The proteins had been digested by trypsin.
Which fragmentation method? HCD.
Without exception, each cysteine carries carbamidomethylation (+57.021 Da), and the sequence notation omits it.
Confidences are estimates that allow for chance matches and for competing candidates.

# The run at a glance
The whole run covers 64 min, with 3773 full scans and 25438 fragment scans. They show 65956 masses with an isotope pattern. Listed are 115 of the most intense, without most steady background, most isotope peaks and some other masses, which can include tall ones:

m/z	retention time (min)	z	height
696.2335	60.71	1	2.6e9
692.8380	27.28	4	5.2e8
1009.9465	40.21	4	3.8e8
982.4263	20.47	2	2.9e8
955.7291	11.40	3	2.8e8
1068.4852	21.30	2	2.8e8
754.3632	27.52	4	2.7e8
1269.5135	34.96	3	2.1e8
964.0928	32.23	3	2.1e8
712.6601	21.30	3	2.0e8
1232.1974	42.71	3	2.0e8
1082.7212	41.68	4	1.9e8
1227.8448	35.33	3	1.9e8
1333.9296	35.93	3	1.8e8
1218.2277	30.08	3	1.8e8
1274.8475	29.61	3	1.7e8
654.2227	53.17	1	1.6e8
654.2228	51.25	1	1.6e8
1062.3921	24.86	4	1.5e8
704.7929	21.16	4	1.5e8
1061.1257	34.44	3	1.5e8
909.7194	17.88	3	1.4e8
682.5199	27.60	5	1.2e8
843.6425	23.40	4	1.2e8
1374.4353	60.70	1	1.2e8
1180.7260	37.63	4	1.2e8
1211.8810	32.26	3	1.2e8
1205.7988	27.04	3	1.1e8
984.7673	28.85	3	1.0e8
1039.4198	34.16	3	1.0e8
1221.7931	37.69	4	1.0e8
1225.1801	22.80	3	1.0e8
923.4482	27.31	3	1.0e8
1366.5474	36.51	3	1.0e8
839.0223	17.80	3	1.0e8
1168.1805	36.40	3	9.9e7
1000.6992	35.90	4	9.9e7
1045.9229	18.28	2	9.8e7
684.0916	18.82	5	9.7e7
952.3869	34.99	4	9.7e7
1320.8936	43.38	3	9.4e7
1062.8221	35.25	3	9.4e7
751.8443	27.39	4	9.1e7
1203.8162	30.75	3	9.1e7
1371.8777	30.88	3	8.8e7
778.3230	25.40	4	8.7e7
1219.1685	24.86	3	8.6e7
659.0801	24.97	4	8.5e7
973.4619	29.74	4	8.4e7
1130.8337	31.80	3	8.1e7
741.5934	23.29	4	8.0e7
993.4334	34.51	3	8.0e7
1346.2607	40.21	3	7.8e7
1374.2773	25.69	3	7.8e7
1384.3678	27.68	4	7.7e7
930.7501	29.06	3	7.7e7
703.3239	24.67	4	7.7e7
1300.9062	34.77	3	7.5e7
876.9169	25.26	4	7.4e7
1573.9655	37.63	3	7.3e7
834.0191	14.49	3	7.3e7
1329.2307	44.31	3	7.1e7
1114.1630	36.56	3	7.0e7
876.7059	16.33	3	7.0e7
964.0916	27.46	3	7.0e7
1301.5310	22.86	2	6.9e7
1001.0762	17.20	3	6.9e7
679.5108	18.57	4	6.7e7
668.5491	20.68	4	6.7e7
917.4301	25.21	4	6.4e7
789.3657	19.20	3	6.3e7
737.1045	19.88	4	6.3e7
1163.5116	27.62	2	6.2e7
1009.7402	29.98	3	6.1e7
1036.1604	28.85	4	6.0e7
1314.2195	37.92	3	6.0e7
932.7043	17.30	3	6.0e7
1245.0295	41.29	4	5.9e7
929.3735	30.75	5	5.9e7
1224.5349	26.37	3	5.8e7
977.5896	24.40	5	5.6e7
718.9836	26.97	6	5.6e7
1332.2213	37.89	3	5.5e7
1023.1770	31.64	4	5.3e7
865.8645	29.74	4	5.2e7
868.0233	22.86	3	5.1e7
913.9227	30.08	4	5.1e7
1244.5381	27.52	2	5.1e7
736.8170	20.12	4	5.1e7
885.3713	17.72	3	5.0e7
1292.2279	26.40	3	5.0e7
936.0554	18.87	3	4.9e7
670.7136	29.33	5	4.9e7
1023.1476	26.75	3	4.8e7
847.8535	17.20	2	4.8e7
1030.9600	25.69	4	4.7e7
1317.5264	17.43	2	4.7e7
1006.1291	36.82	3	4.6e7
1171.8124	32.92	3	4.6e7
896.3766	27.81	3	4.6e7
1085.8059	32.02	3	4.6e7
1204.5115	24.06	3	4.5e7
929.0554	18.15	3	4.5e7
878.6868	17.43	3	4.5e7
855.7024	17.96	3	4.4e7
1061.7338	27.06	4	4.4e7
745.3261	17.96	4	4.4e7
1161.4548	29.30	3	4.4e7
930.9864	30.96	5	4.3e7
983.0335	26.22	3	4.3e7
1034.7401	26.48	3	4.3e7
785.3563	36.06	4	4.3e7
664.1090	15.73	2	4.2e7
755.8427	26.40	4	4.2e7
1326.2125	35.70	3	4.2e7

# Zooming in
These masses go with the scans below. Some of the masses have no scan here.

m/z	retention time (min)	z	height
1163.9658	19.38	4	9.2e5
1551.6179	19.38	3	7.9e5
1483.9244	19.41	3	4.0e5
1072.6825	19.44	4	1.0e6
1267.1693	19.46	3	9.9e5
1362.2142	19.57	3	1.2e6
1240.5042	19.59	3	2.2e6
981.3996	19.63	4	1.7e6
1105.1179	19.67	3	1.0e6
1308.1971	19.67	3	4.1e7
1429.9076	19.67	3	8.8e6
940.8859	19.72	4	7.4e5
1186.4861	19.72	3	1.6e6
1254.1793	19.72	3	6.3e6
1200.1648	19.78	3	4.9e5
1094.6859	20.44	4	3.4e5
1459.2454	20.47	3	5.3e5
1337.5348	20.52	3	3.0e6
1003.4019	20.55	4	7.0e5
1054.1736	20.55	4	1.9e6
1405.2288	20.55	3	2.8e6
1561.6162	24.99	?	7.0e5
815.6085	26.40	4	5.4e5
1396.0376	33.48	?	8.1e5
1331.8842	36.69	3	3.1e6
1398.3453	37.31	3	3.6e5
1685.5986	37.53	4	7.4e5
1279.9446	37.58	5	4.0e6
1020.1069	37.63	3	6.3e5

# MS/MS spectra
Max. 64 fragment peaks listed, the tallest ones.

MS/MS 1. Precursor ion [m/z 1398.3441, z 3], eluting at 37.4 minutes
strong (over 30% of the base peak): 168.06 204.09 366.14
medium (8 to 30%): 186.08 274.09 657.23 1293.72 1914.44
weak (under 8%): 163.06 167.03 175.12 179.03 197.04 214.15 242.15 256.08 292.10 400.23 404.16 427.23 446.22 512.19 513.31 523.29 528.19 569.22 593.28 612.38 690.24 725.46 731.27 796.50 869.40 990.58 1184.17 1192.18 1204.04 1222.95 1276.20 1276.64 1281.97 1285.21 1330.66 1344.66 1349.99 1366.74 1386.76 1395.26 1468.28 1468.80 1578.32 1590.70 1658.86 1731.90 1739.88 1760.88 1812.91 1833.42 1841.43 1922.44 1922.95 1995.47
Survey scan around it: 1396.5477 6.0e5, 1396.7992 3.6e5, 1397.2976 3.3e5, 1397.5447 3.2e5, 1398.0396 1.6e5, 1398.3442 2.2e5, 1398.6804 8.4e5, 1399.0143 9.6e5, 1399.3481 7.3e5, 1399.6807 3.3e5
Proposed sequence: QLINALQINNTAVGHALVLPAGR with an N-glycan of about 1810 Da, composition not settled
How sure: 90%
Matched peaks: ox HexNAc-2H2O (168.06), y1 (175.12), ox HexNAc-H2O (186.08), ox HexNAc (204.09), a2 (214.15), b2 (242.15), ox HexHexNAc (366.14), y4 (400.23), int(NALQ) (427.23), ox HexHexNAcFuc (512.19), y5 (513.31), b5-17 (523.29), ox Hex2HexNAc (528.19), y6 (612.38), y7 (725.46), y8 (796.50), y10 (990.58), Y0^2 (1192.18), Y1^2 (1293.72), Y1+Fuc^2 (1366.74), Y2^2 (1395.26), Y2+Fuc^2 (1468.28)

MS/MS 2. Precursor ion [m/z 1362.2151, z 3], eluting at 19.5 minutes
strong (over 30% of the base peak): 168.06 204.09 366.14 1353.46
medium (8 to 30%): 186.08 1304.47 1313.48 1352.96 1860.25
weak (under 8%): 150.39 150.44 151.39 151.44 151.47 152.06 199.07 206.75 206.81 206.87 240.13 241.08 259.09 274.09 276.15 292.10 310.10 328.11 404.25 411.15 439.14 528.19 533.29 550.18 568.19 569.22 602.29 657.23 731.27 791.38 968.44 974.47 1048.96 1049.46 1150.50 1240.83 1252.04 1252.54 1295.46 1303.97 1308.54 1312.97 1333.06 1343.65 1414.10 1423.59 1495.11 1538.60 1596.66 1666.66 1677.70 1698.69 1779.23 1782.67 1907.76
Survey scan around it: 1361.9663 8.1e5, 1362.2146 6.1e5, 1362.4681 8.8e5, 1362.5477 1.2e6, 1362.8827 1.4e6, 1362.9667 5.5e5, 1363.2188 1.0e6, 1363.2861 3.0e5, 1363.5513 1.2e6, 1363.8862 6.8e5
Proposed sequence: unassigned

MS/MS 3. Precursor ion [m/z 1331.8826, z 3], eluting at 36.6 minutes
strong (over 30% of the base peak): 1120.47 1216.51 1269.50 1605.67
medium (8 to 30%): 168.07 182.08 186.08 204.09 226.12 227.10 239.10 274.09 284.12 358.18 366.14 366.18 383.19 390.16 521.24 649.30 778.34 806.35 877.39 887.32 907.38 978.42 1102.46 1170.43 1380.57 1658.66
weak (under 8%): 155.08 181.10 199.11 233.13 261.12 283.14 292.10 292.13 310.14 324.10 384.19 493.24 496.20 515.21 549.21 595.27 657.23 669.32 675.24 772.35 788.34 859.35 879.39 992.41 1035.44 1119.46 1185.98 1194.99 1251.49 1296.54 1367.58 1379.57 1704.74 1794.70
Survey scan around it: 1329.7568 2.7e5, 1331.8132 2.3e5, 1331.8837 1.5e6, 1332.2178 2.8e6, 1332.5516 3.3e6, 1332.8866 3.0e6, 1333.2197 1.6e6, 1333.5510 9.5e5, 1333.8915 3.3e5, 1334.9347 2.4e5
Proposed sequence: YCPQGTVADGAPSGTGDCPDPGEVPEYPPYYQEEAGY
How sure: 90%
Matched peaks: int(PG) (155.08), y1 (182.08), int(PE-28) (199.11), int(PQ) (226.12), int(PE) (227.10), int(YP-28) (233.13), y2 (239.10), int(YP) (261.12), int(PQG) (283.14), int(PGE) (284.12), y3-18 (292.13), y3 (310.14), b2 (324.10), int(YPP) (358.18), int(PGEV) (383.19), int(PQGT) (384.19), int(PEY) (390.16), int(PDPGE) (496.20), int(PSGTGD) (515.21), int(YPPY) (521.24), b4 (549.21), int(PDPGEV) (595.27), int(PPYYQ) (649.30), int(PPYYQE) (778.34), b7-18 (788.34), b7 (806.35), y7 (859.35), b8 (877.39), b9 (992.41), b11-18 (1102.46), y9 (1119.46), b11 (1120.47), y10 (1216.51), y11 (1379.57), y11+i (1380.57), y13 (1605.67), y14 (1704.74), b18 (1794.70)

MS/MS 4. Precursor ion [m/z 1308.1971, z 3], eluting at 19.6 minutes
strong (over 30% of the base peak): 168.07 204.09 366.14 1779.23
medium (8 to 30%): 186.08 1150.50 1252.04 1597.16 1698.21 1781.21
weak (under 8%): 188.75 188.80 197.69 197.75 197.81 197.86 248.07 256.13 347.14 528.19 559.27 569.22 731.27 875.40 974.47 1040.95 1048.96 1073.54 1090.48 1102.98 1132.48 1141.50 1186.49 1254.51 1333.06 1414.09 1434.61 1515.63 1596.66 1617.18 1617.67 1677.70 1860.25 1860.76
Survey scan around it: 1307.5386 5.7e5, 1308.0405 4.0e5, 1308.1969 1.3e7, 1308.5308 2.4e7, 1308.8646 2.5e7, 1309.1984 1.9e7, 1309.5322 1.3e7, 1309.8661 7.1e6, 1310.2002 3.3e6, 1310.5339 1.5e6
Proposed sequence: SCVCTN(+1825.66)SSQVVCRPEEGK
How sure: 90%
Matched peaks: ox HexNAc-2H2O (168.07), ox HexNAc-H2O (186.08), ox HexNAc (204.09), b2 (248.07), b3 (347.14), ox HexHexNAc (366.14), ox Hex2HexNAc (528.19), y5 (559.27), y7 (875.40), y8 (974.47), Y0^2 (1048.96), y9 (1073.54), Y1^2 (1150.50), Y2^2 (1252.04), Y3^2 (1333.06), Y4^2 (1414.09)

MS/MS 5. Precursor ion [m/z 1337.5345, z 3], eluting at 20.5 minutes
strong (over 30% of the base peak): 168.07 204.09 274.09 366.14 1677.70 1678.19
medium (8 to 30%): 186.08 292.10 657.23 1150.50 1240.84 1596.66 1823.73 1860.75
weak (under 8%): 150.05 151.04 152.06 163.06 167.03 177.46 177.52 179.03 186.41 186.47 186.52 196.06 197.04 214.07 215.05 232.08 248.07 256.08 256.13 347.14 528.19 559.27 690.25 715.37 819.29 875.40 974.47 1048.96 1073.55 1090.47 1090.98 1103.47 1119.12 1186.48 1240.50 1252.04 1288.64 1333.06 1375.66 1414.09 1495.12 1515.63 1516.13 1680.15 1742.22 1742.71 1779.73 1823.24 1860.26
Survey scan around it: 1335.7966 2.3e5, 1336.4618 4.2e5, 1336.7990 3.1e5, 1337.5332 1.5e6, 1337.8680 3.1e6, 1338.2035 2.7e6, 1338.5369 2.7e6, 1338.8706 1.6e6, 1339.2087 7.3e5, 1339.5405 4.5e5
Proposed sequence: SCVCTN(+1913.68)SSQVVCRPEEGK
How sure: 90%
Matched peaks: ox HexNAc-2H2O (168.07), ox HexNAc-H2O (186.08), ox HexNAc (204.09), b2 (248.07), ox NeuAc-H2O (274.09), ox NeuAc (292.10), b3 (347.14), ox HexHexNAc (366.14), ox Hex2HexNAc (528.19), y5 (559.27), ox HexHexNAcNeuAc (657.23), y6 (715.37), y7 (875.40), y8 (974.47), Y0^2 (1048.96), Y1^2 (1150.50), Y2^2 (1252.04), y11 (1288.64), Y3^2 (1333.06), y12 (1375.66), Y4^2 (1414.09), Y5^2 (1495.12)

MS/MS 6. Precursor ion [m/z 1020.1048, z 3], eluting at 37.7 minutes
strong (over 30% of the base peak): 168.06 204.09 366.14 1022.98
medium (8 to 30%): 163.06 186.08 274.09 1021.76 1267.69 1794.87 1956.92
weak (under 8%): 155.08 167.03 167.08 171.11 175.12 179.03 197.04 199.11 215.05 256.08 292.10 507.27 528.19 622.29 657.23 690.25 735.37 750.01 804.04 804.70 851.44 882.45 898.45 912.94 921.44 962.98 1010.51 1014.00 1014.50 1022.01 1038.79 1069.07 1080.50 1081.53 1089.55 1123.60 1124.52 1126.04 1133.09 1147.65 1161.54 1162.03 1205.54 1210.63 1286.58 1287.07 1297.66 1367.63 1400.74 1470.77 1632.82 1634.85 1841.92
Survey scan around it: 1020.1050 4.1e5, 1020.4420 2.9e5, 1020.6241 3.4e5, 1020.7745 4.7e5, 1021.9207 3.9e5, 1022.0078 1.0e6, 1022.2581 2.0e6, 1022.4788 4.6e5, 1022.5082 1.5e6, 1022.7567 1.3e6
Proposed sequence: TPMTNSSIQFLDNAFR carrying about 1216 Da of N-glycan of unsettled composition
How sure: 90%
Matched peaks: ox HexNAc-2H2O (168.06), a2 (171.11), y1 (175.12), ox HexNAc-H2O (186.08), b2 (199.11), ox HexNAc (204.09), ox HexHexNAc (366.14), y4 (507.27), ox Hex2HexNAc (528.19), y5 (622.29), y6 (735.37), Y2^3 (750.01), Y3^3 (804.04), y7 (882.45), Y0^2 (921.44), y8 (1010.51), Y1^2 (1022.98), y9 (1123.60), Y2^2 (1124.52), Y3^2 (1205.54), y10 (1210.63), Y4^2 (1286.58), Y4^2+i (1287.07), y11 (1297.66)

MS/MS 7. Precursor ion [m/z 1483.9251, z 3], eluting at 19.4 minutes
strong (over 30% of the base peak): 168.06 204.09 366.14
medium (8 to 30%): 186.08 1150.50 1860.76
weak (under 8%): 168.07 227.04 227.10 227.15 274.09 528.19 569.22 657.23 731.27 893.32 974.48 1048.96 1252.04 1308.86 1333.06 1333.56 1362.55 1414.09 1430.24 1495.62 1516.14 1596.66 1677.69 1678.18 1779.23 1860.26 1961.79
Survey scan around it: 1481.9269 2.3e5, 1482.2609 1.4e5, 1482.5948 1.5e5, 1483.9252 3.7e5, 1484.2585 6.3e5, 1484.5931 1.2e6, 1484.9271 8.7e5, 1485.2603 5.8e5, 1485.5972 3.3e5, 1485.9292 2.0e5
Proposed sequence: unidentified

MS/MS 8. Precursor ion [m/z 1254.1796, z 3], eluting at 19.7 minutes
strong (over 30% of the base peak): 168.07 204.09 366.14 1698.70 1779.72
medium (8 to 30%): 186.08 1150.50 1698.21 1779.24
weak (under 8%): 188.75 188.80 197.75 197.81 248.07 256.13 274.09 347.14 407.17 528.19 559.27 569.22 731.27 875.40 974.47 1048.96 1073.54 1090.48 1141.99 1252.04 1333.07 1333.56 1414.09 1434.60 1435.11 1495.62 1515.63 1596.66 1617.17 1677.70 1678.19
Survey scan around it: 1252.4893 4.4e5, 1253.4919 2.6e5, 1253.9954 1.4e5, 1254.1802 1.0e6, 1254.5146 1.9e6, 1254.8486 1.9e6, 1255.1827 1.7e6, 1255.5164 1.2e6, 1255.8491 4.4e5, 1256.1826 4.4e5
Proposed sequence: SCVCTN(+1663.61)SSQVVCRPEEGK
How sure: 90%
Matched peaks: ox HexNAc-2H2O (168.07), ox HexNAc-H2O (186.08), ox HexNAc (204.09), b2 (248.07), b3 (347.14), ox HexHexNAc (366.14), ox Hex2HexNAc (528.19), y5 (559.27), y7 (875.40), y8 (974.47), Y0^2 (1048.96), y9 (1073.54), Y1^2 (1150.50), Y2^2 (1252.04), Y3^2 (1333.07), Y3^2+i (1333.56), Y4^2 (1414.09)

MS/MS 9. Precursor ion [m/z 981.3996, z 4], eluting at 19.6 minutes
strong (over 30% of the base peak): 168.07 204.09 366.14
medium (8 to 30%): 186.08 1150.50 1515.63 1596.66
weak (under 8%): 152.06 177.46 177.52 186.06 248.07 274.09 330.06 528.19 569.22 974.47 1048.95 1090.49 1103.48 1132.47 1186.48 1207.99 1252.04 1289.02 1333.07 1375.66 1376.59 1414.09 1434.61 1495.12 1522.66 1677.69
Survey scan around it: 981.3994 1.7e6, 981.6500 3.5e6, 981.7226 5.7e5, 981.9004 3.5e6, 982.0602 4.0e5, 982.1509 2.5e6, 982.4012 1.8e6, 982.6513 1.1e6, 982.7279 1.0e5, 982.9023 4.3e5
Proposed sequence: no peptide assigned

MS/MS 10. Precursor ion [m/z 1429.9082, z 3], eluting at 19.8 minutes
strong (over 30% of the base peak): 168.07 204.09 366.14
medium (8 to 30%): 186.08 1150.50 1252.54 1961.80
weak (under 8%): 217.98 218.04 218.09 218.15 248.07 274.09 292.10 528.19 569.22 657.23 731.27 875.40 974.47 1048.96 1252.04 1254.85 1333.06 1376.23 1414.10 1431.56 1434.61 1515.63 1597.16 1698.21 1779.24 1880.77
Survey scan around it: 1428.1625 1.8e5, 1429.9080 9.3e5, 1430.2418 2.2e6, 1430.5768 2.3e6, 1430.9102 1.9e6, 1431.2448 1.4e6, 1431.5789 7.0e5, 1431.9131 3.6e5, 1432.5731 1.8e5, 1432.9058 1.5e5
Proposed sequence: no confident match

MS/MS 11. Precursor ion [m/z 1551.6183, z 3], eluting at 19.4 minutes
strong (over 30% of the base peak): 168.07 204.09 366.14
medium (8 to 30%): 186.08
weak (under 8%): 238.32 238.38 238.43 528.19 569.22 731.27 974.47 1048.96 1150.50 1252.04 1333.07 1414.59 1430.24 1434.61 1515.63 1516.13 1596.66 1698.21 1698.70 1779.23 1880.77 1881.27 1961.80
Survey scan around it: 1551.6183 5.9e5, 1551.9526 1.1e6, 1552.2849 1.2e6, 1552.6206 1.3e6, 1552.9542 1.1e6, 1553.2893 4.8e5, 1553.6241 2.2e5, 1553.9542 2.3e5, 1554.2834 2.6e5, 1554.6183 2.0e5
Proposed sequence: no peptide assigned

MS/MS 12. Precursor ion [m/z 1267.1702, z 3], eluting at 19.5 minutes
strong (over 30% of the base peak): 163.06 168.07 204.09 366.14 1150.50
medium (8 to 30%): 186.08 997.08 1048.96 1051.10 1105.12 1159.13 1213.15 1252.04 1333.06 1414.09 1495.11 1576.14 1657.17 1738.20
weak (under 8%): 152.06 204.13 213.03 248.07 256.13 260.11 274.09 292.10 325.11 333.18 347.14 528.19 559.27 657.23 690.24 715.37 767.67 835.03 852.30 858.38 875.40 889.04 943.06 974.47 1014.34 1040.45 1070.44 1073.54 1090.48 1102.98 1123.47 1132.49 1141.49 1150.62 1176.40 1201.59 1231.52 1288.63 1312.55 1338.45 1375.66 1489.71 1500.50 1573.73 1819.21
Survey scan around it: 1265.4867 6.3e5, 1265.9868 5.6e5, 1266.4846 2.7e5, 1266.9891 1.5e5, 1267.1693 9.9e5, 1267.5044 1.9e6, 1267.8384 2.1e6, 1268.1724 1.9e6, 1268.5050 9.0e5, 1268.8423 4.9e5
Proposed sequence: SCVCTNSSQVVCRPEEGK with an N-glycan of about 1703 Da, composition not settled
How sure: 90%
Matched peaks: ox HexNAc-2H2O (168.07), ox HexNAc-H2O (186.08), ox HexNAc (204.09), y2 (204.13), b2 (248.07), int(CV) (260.11), y3 (333.18), b3 (347.14), ox HexHexNAc (366.14), ox Hex2HexNAc (528.19), y5 (559.27), y6 (715.37), Y2^3 (835.03), y7-17 (858.38), y7 (875.40), Y3^3 (889.04), Y4^3 (943.06), y8 (974.47), Y5^3 (997.08), Y0^2 (1048.96), y9 (1073.54), Y1^2 (1150.50), y10 (1201.59), Y2^2 (1252.04), y11 (1288.63), Y3^2 (1333.06), y12 (1375.66), Y4^2 (1414.09), y13 (1489.71), Y5^2 (1495.11), y14-17 (1573.73)

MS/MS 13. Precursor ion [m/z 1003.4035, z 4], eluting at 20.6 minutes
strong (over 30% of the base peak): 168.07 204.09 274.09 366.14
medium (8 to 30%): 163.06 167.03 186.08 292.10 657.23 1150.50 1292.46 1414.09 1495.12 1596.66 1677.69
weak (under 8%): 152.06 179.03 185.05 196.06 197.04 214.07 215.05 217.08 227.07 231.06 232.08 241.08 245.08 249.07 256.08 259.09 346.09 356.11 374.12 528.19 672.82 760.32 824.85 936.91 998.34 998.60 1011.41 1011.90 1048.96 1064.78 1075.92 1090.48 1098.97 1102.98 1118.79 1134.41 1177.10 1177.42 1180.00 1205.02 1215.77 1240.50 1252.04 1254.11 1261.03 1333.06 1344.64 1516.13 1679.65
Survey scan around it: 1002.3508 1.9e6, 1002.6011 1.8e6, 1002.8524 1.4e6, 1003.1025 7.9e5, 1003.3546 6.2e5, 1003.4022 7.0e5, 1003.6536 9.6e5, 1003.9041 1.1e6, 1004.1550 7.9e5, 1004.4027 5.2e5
Proposed sequence: no confident match

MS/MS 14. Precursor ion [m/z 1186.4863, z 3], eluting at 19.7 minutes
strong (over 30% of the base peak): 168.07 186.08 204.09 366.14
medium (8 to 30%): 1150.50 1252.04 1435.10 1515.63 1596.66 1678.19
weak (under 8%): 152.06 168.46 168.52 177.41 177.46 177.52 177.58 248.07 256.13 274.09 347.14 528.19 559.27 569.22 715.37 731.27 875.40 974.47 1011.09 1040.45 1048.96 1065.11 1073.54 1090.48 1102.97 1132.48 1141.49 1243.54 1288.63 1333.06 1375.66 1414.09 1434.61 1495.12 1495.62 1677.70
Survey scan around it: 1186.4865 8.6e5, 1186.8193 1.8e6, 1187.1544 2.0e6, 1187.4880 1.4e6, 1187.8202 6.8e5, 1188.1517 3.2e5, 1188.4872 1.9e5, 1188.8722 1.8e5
Proposed sequence: SCVCTN(+1460.53)SSQVVCRPEEGK
How sure: 90%
Matched peaks: ox HexNAc-2H2O (168.07), ox HexNAc-H2O (186.08), ox HexNAc (204.09), b2 (248.07), b3 (347.14), ox HexHexNAc (366.14), ox Hex2HexNAc (528.19), y5 (559.27), y6 (715.37), y7 (875.40), y8 (974.47), Y0^2 (1048.96), y9 (1073.54), Y1^2 (1150.50), Y2^2 (1252.04), y11 (1288.63), Y3^2 (1333.06), y12 (1375.66), Y4^2 (1414.09), Y5^2 (1495.12), Y5^2+i (1495.62)

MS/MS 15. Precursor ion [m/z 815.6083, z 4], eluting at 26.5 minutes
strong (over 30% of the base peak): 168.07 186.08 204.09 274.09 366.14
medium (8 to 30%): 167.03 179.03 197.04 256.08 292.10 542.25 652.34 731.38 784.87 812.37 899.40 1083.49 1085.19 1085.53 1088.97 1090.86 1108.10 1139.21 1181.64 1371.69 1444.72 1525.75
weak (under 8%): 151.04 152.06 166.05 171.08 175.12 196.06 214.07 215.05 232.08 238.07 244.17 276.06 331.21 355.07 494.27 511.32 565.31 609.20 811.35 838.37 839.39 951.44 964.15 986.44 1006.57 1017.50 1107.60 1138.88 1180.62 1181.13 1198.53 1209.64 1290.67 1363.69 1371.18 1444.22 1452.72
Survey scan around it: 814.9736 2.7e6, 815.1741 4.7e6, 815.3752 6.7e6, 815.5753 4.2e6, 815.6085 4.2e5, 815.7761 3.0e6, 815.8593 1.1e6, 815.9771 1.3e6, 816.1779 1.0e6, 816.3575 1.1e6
Proposed sequence: GPP(+15.99)GHLGVP(+15.99)GP(+15.99)QGPSGQP(+15.99)GYCDPSSCSAYGVR
How sure: 10%
Other candidates: GPP(+15.99)GHLGVP(+15.99)GPQGP(+15.99)SGQP(+15.99)GYCDPSSCSAYGVR 10%; GP(+15.99)PGHLGVP(+15.99)GP(+15.99)QGPSGQP(+15.99)GYCDPSSCSAYGVR 5%; GP(+15.99)PGHLGVP(+15.99)GPQGP(+15.99)SGQP(+15.99)GYCDPSSCSAYGVR 5%
Matched peaks (best match): y1 (175.12), y3 (331.21), y4 (494.27), y10^2 (542.25), y5 (565.31), y6 (652.34), b8 (731.38), b17^2 (784.87), prec-17^4 (811.35), y7 (812.37), y8 (899.40), b20^2 (951.44), y9 (986.44), y10 (1083.49), b22^2 (1088.97)

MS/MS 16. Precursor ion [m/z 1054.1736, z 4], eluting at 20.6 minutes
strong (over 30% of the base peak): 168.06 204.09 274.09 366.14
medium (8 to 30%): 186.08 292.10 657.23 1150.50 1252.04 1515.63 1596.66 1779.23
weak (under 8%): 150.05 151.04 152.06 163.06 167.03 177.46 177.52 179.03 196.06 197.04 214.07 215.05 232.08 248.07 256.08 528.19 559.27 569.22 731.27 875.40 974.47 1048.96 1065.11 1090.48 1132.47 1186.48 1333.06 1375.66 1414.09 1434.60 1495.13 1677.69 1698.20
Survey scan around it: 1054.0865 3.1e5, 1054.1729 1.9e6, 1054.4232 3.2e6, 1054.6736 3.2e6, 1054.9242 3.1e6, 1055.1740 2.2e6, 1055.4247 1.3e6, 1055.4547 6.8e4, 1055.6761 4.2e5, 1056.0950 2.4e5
Proposed sequence: SCVCTN(+2116.76)SSQVVCRPEEGK
How sure: 90%
Matched peaks: ox HexNAc-2H2O (168.06), ox HexNAc-H2O (186.08), ox HexNAc (204.09), b2 (248.07), ox NeuAc-H2O (274.09), ox NeuAc (292.10), ox HexHexNAc (366.14), ox Hex2HexNAc (528.19), y5 (559.27), ox HexHexNAcNeuAc (657.23), y7 (875.40), y8 (974.47), Y0^2 (1048.96), Y1^2 (1150.50), Y2^2 (1252.04), Y3^2 (1333.06), y12 (1375.66), Y4^2 (1414.09), Y5^2 (1495.13)

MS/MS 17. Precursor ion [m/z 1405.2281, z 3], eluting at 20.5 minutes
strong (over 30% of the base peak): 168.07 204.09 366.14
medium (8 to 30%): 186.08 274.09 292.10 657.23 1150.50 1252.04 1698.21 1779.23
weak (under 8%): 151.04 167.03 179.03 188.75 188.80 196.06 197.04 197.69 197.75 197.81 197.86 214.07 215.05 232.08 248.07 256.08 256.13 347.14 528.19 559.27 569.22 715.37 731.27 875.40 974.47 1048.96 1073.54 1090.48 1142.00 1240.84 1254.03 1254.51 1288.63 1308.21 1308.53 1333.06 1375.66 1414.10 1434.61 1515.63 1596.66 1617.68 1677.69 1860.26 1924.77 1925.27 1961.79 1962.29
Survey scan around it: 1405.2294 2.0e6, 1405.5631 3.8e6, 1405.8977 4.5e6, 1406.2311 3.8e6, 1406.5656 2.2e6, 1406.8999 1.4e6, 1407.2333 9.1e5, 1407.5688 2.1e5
Proposed sequence: SCVCTN(+2116.76)SSQVVCRPEEGK
How sure: 90%
Matched peaks: ox HexNAc-2H2O (168.07), ox HexNAc-H2O (186.08), ox HexNAc (204.09), b2 (248.07), ox NeuAc-H2O (274.09), ox NeuAc (292.10), b3 (347.14), ox HexHexNAc (366.14), ox Hex2HexNAc (528.19), y5 (559.27), ox HexHexNAcNeuAc (657.23), y6 (715.37), y7 (875.40), y8 (974.47), Y0^2 (1048.96), y9 (1073.54), Y1^2 (1150.50), Y2^2 (1252.04), y11 (1288.63), Y3^2 (1333.06), y12 (1375.66), Y4^2 (1414.10)

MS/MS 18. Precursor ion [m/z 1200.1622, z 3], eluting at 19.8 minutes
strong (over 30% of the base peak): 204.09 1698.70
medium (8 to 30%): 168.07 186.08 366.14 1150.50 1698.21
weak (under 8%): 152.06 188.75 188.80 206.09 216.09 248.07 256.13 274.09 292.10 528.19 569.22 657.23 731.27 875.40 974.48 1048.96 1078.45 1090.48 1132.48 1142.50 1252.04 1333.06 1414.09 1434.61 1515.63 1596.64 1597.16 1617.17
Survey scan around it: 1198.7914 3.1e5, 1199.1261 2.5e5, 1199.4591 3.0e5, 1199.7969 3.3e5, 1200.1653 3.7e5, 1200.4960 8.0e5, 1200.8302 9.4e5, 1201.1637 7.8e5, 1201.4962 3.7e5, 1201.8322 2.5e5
Proposed sequence: unknown

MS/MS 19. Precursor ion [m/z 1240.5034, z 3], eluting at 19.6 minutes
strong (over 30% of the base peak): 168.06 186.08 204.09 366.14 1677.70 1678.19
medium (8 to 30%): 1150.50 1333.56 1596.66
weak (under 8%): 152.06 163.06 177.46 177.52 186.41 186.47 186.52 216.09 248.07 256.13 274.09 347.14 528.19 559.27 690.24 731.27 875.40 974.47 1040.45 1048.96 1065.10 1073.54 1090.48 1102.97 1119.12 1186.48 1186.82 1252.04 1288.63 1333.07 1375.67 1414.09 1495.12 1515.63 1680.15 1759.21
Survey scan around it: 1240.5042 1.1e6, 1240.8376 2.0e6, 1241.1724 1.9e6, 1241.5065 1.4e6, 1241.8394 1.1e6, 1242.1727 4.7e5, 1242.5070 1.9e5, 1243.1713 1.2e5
Proposed sequence: SCVCTN(+1622.58)SSQVVCRPEEGK
How sure: 90%
Matched peaks: ox HexNAc-2H2O (168.06), ox HexNAc-H2O (186.08), ox HexNAc (204.09), b2 (248.07), b3 (347.14), ox HexHexNAc (366.14), ox Hex2HexNAc (528.19), y5 (559.27), y7 (875.40), y8 (974.47), Y0^2 (1048.96), y9 (1073.54), Y1^2 (1150.50), Y2^2 (1252.04), y11 (1288.63), Y3^2 (1333.07), Y3^2+i (1333.56), y12 (1375.67), Y4^2 (1414.09), Y5^2 (1495.12)

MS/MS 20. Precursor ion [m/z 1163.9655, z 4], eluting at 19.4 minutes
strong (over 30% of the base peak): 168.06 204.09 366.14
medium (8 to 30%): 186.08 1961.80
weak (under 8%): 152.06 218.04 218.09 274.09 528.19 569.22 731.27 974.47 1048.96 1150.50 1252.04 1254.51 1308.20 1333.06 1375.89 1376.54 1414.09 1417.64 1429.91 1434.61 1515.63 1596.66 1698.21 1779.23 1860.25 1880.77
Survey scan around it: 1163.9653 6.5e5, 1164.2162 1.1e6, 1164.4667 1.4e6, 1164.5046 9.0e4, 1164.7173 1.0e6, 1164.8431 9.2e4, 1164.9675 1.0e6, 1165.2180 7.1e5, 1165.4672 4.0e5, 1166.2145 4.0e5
Proposed sequence: unassigned

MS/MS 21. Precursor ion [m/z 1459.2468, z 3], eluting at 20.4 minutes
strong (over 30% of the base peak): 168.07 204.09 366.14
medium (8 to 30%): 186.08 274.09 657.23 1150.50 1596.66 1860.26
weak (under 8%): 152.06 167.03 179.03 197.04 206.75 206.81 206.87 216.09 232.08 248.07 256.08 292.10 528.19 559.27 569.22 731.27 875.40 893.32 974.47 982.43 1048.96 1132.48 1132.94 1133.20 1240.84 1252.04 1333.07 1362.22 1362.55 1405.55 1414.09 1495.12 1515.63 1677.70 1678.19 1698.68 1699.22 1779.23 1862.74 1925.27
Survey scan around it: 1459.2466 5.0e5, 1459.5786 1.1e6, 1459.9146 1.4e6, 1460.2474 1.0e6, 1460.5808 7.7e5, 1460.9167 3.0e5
Proposed sequence: SCVCTN(+2278.81)SSQVVCRPEEGK
How sure: 90%
Matched peaks: ox HexNAc-2H2O (168.07), ox HexNAc-H2O (186.08), ox HexNAc (204.09), b2 (248.07), ox NeuAc-H2O (274.09), ox NeuAc (292.10), ox HexHexNAc (366.14), ox Hex2HexNAc (528.19), y5 (559.27), ox HexHexNAcNeuAc (657.23), y7 (875.40), y8 (974.47), Y0^2 (1048.96), Y1^2 (1150.50), Y2^2 (1252.04), Y3^2 (1333.07), Y4^2 (1414.09), Y5^2 (1495.12)

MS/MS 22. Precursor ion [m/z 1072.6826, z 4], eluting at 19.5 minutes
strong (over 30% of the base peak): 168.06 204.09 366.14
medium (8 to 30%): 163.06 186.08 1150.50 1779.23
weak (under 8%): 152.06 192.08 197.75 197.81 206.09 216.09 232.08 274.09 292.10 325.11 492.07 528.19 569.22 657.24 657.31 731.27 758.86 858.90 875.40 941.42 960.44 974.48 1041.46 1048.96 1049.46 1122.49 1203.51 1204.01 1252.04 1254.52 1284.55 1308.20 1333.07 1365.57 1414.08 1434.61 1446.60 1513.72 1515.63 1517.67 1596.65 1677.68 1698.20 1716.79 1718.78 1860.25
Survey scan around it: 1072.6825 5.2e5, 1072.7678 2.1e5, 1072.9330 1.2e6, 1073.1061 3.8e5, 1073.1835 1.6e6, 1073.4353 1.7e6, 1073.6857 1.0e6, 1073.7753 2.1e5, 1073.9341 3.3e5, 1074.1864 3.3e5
Proposed sequence: not identified

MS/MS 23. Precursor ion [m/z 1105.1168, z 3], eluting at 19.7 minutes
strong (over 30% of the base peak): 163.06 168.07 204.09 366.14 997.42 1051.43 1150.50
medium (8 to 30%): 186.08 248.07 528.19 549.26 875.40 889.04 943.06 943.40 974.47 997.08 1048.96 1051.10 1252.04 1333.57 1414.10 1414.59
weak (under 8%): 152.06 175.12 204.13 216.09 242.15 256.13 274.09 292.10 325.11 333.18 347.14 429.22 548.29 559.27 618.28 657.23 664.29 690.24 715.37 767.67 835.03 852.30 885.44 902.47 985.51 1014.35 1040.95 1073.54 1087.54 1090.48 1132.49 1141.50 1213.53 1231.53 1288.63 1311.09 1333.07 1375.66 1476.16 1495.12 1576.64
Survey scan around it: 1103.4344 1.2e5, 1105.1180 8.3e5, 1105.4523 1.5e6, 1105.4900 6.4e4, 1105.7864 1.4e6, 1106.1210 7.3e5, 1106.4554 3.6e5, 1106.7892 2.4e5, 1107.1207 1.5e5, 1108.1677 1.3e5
Proposed sequence: SCVCTNSSQVVCRPEEGK carrying about 1216 Da of N-glycan of unsettled composition
How sure: 90%
Matched peaks: ox HexNAc-2H2O (168.07), ox HexNAc-H2O (186.08), ox HexNAc (204.09), y2 (204.13), b2 (248.07), y3 (333.18), b3 (347.14), ox HexHexNAc (366.14), ox Hex2HexNAc (528.19), y5 (559.27), y6 (715.37), Y2^3 (835.03), y7 (875.40), Y3^3 (889.04), Y4^3 (943.06), Y4^3+i (943.40), y8 (974.47), Y5^3 (997.08), Y5^3+i (997.42), Y0^2 (1048.96), y9 (1073.54), Y1^2 (1150.50), Y2^2 (1252.04), y11 (1288.63), Y3^2 (1333.07), Y3^2+i (1333.57), y12 (1375.66), Y4^2 (1414.10), Y4^2+i (1414.59), Y5^2 (1495.12)

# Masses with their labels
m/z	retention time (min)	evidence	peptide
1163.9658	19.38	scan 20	unknown
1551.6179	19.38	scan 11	unknown
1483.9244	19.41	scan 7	unknown
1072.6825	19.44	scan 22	unknown
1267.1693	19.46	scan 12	SCVCTNSSQVVCRPEEGK with an N-glycan of about 1703 Da, composition not settled
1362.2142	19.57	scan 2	unknown
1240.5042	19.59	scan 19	SCVCTN(+1622.58)SSQVVCRPEEGK
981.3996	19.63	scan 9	unknown
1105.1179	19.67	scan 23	SCVCTNSSQVVCRPEEGK, glycosylated (about 1216 Da of glycan, composition uncertain)
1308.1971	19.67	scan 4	SCVCTN(+1825.66)SSQVVCRPEEGK
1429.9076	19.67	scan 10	unknown
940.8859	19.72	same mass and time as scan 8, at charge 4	SCVCTN(+1663.61)SSQVVCRPEEGK
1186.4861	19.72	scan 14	SCVCTN(+1460.53)SSQVVCRPEEGK
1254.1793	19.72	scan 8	SCVCTN(+1663.61)SSQVVCRPEEGK
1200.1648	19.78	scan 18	unknown
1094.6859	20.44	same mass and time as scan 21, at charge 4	SCVCTN(+2278.81)SSQVVCRPEEGK
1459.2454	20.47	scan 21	SCVCTN(+2278.81)SSQVVCRPEEGK
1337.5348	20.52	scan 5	SCVCTN(+1913.68)SSQVVCRPEEGK
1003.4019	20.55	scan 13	unknown
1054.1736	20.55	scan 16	SCVCTN(+2116.76)SSQVVCRPEEGK
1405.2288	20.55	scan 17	SCVCTN(+2116.76)SSQVVCRPEEGK
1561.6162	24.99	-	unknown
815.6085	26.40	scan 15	GPP(+15.99)GHLGVP(+15.99)GP(+15.99)QGPSGQP(+15.99)GYCDPSSCSAYGVR (only a guess)
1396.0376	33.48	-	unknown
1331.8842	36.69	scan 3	YCPQGTVADGAPSGTGDCPDPGEVPEYPPYYQEEAGY
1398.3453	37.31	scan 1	QLINALQINNTAVGHALVLPAGR carrying about 1810 Da of N-glycan of unsettled composition
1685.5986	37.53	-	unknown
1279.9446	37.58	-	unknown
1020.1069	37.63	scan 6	TPMTNSSIQFLDNAFR, glycosylated (about 1216 Da of glycan, composition uncertain)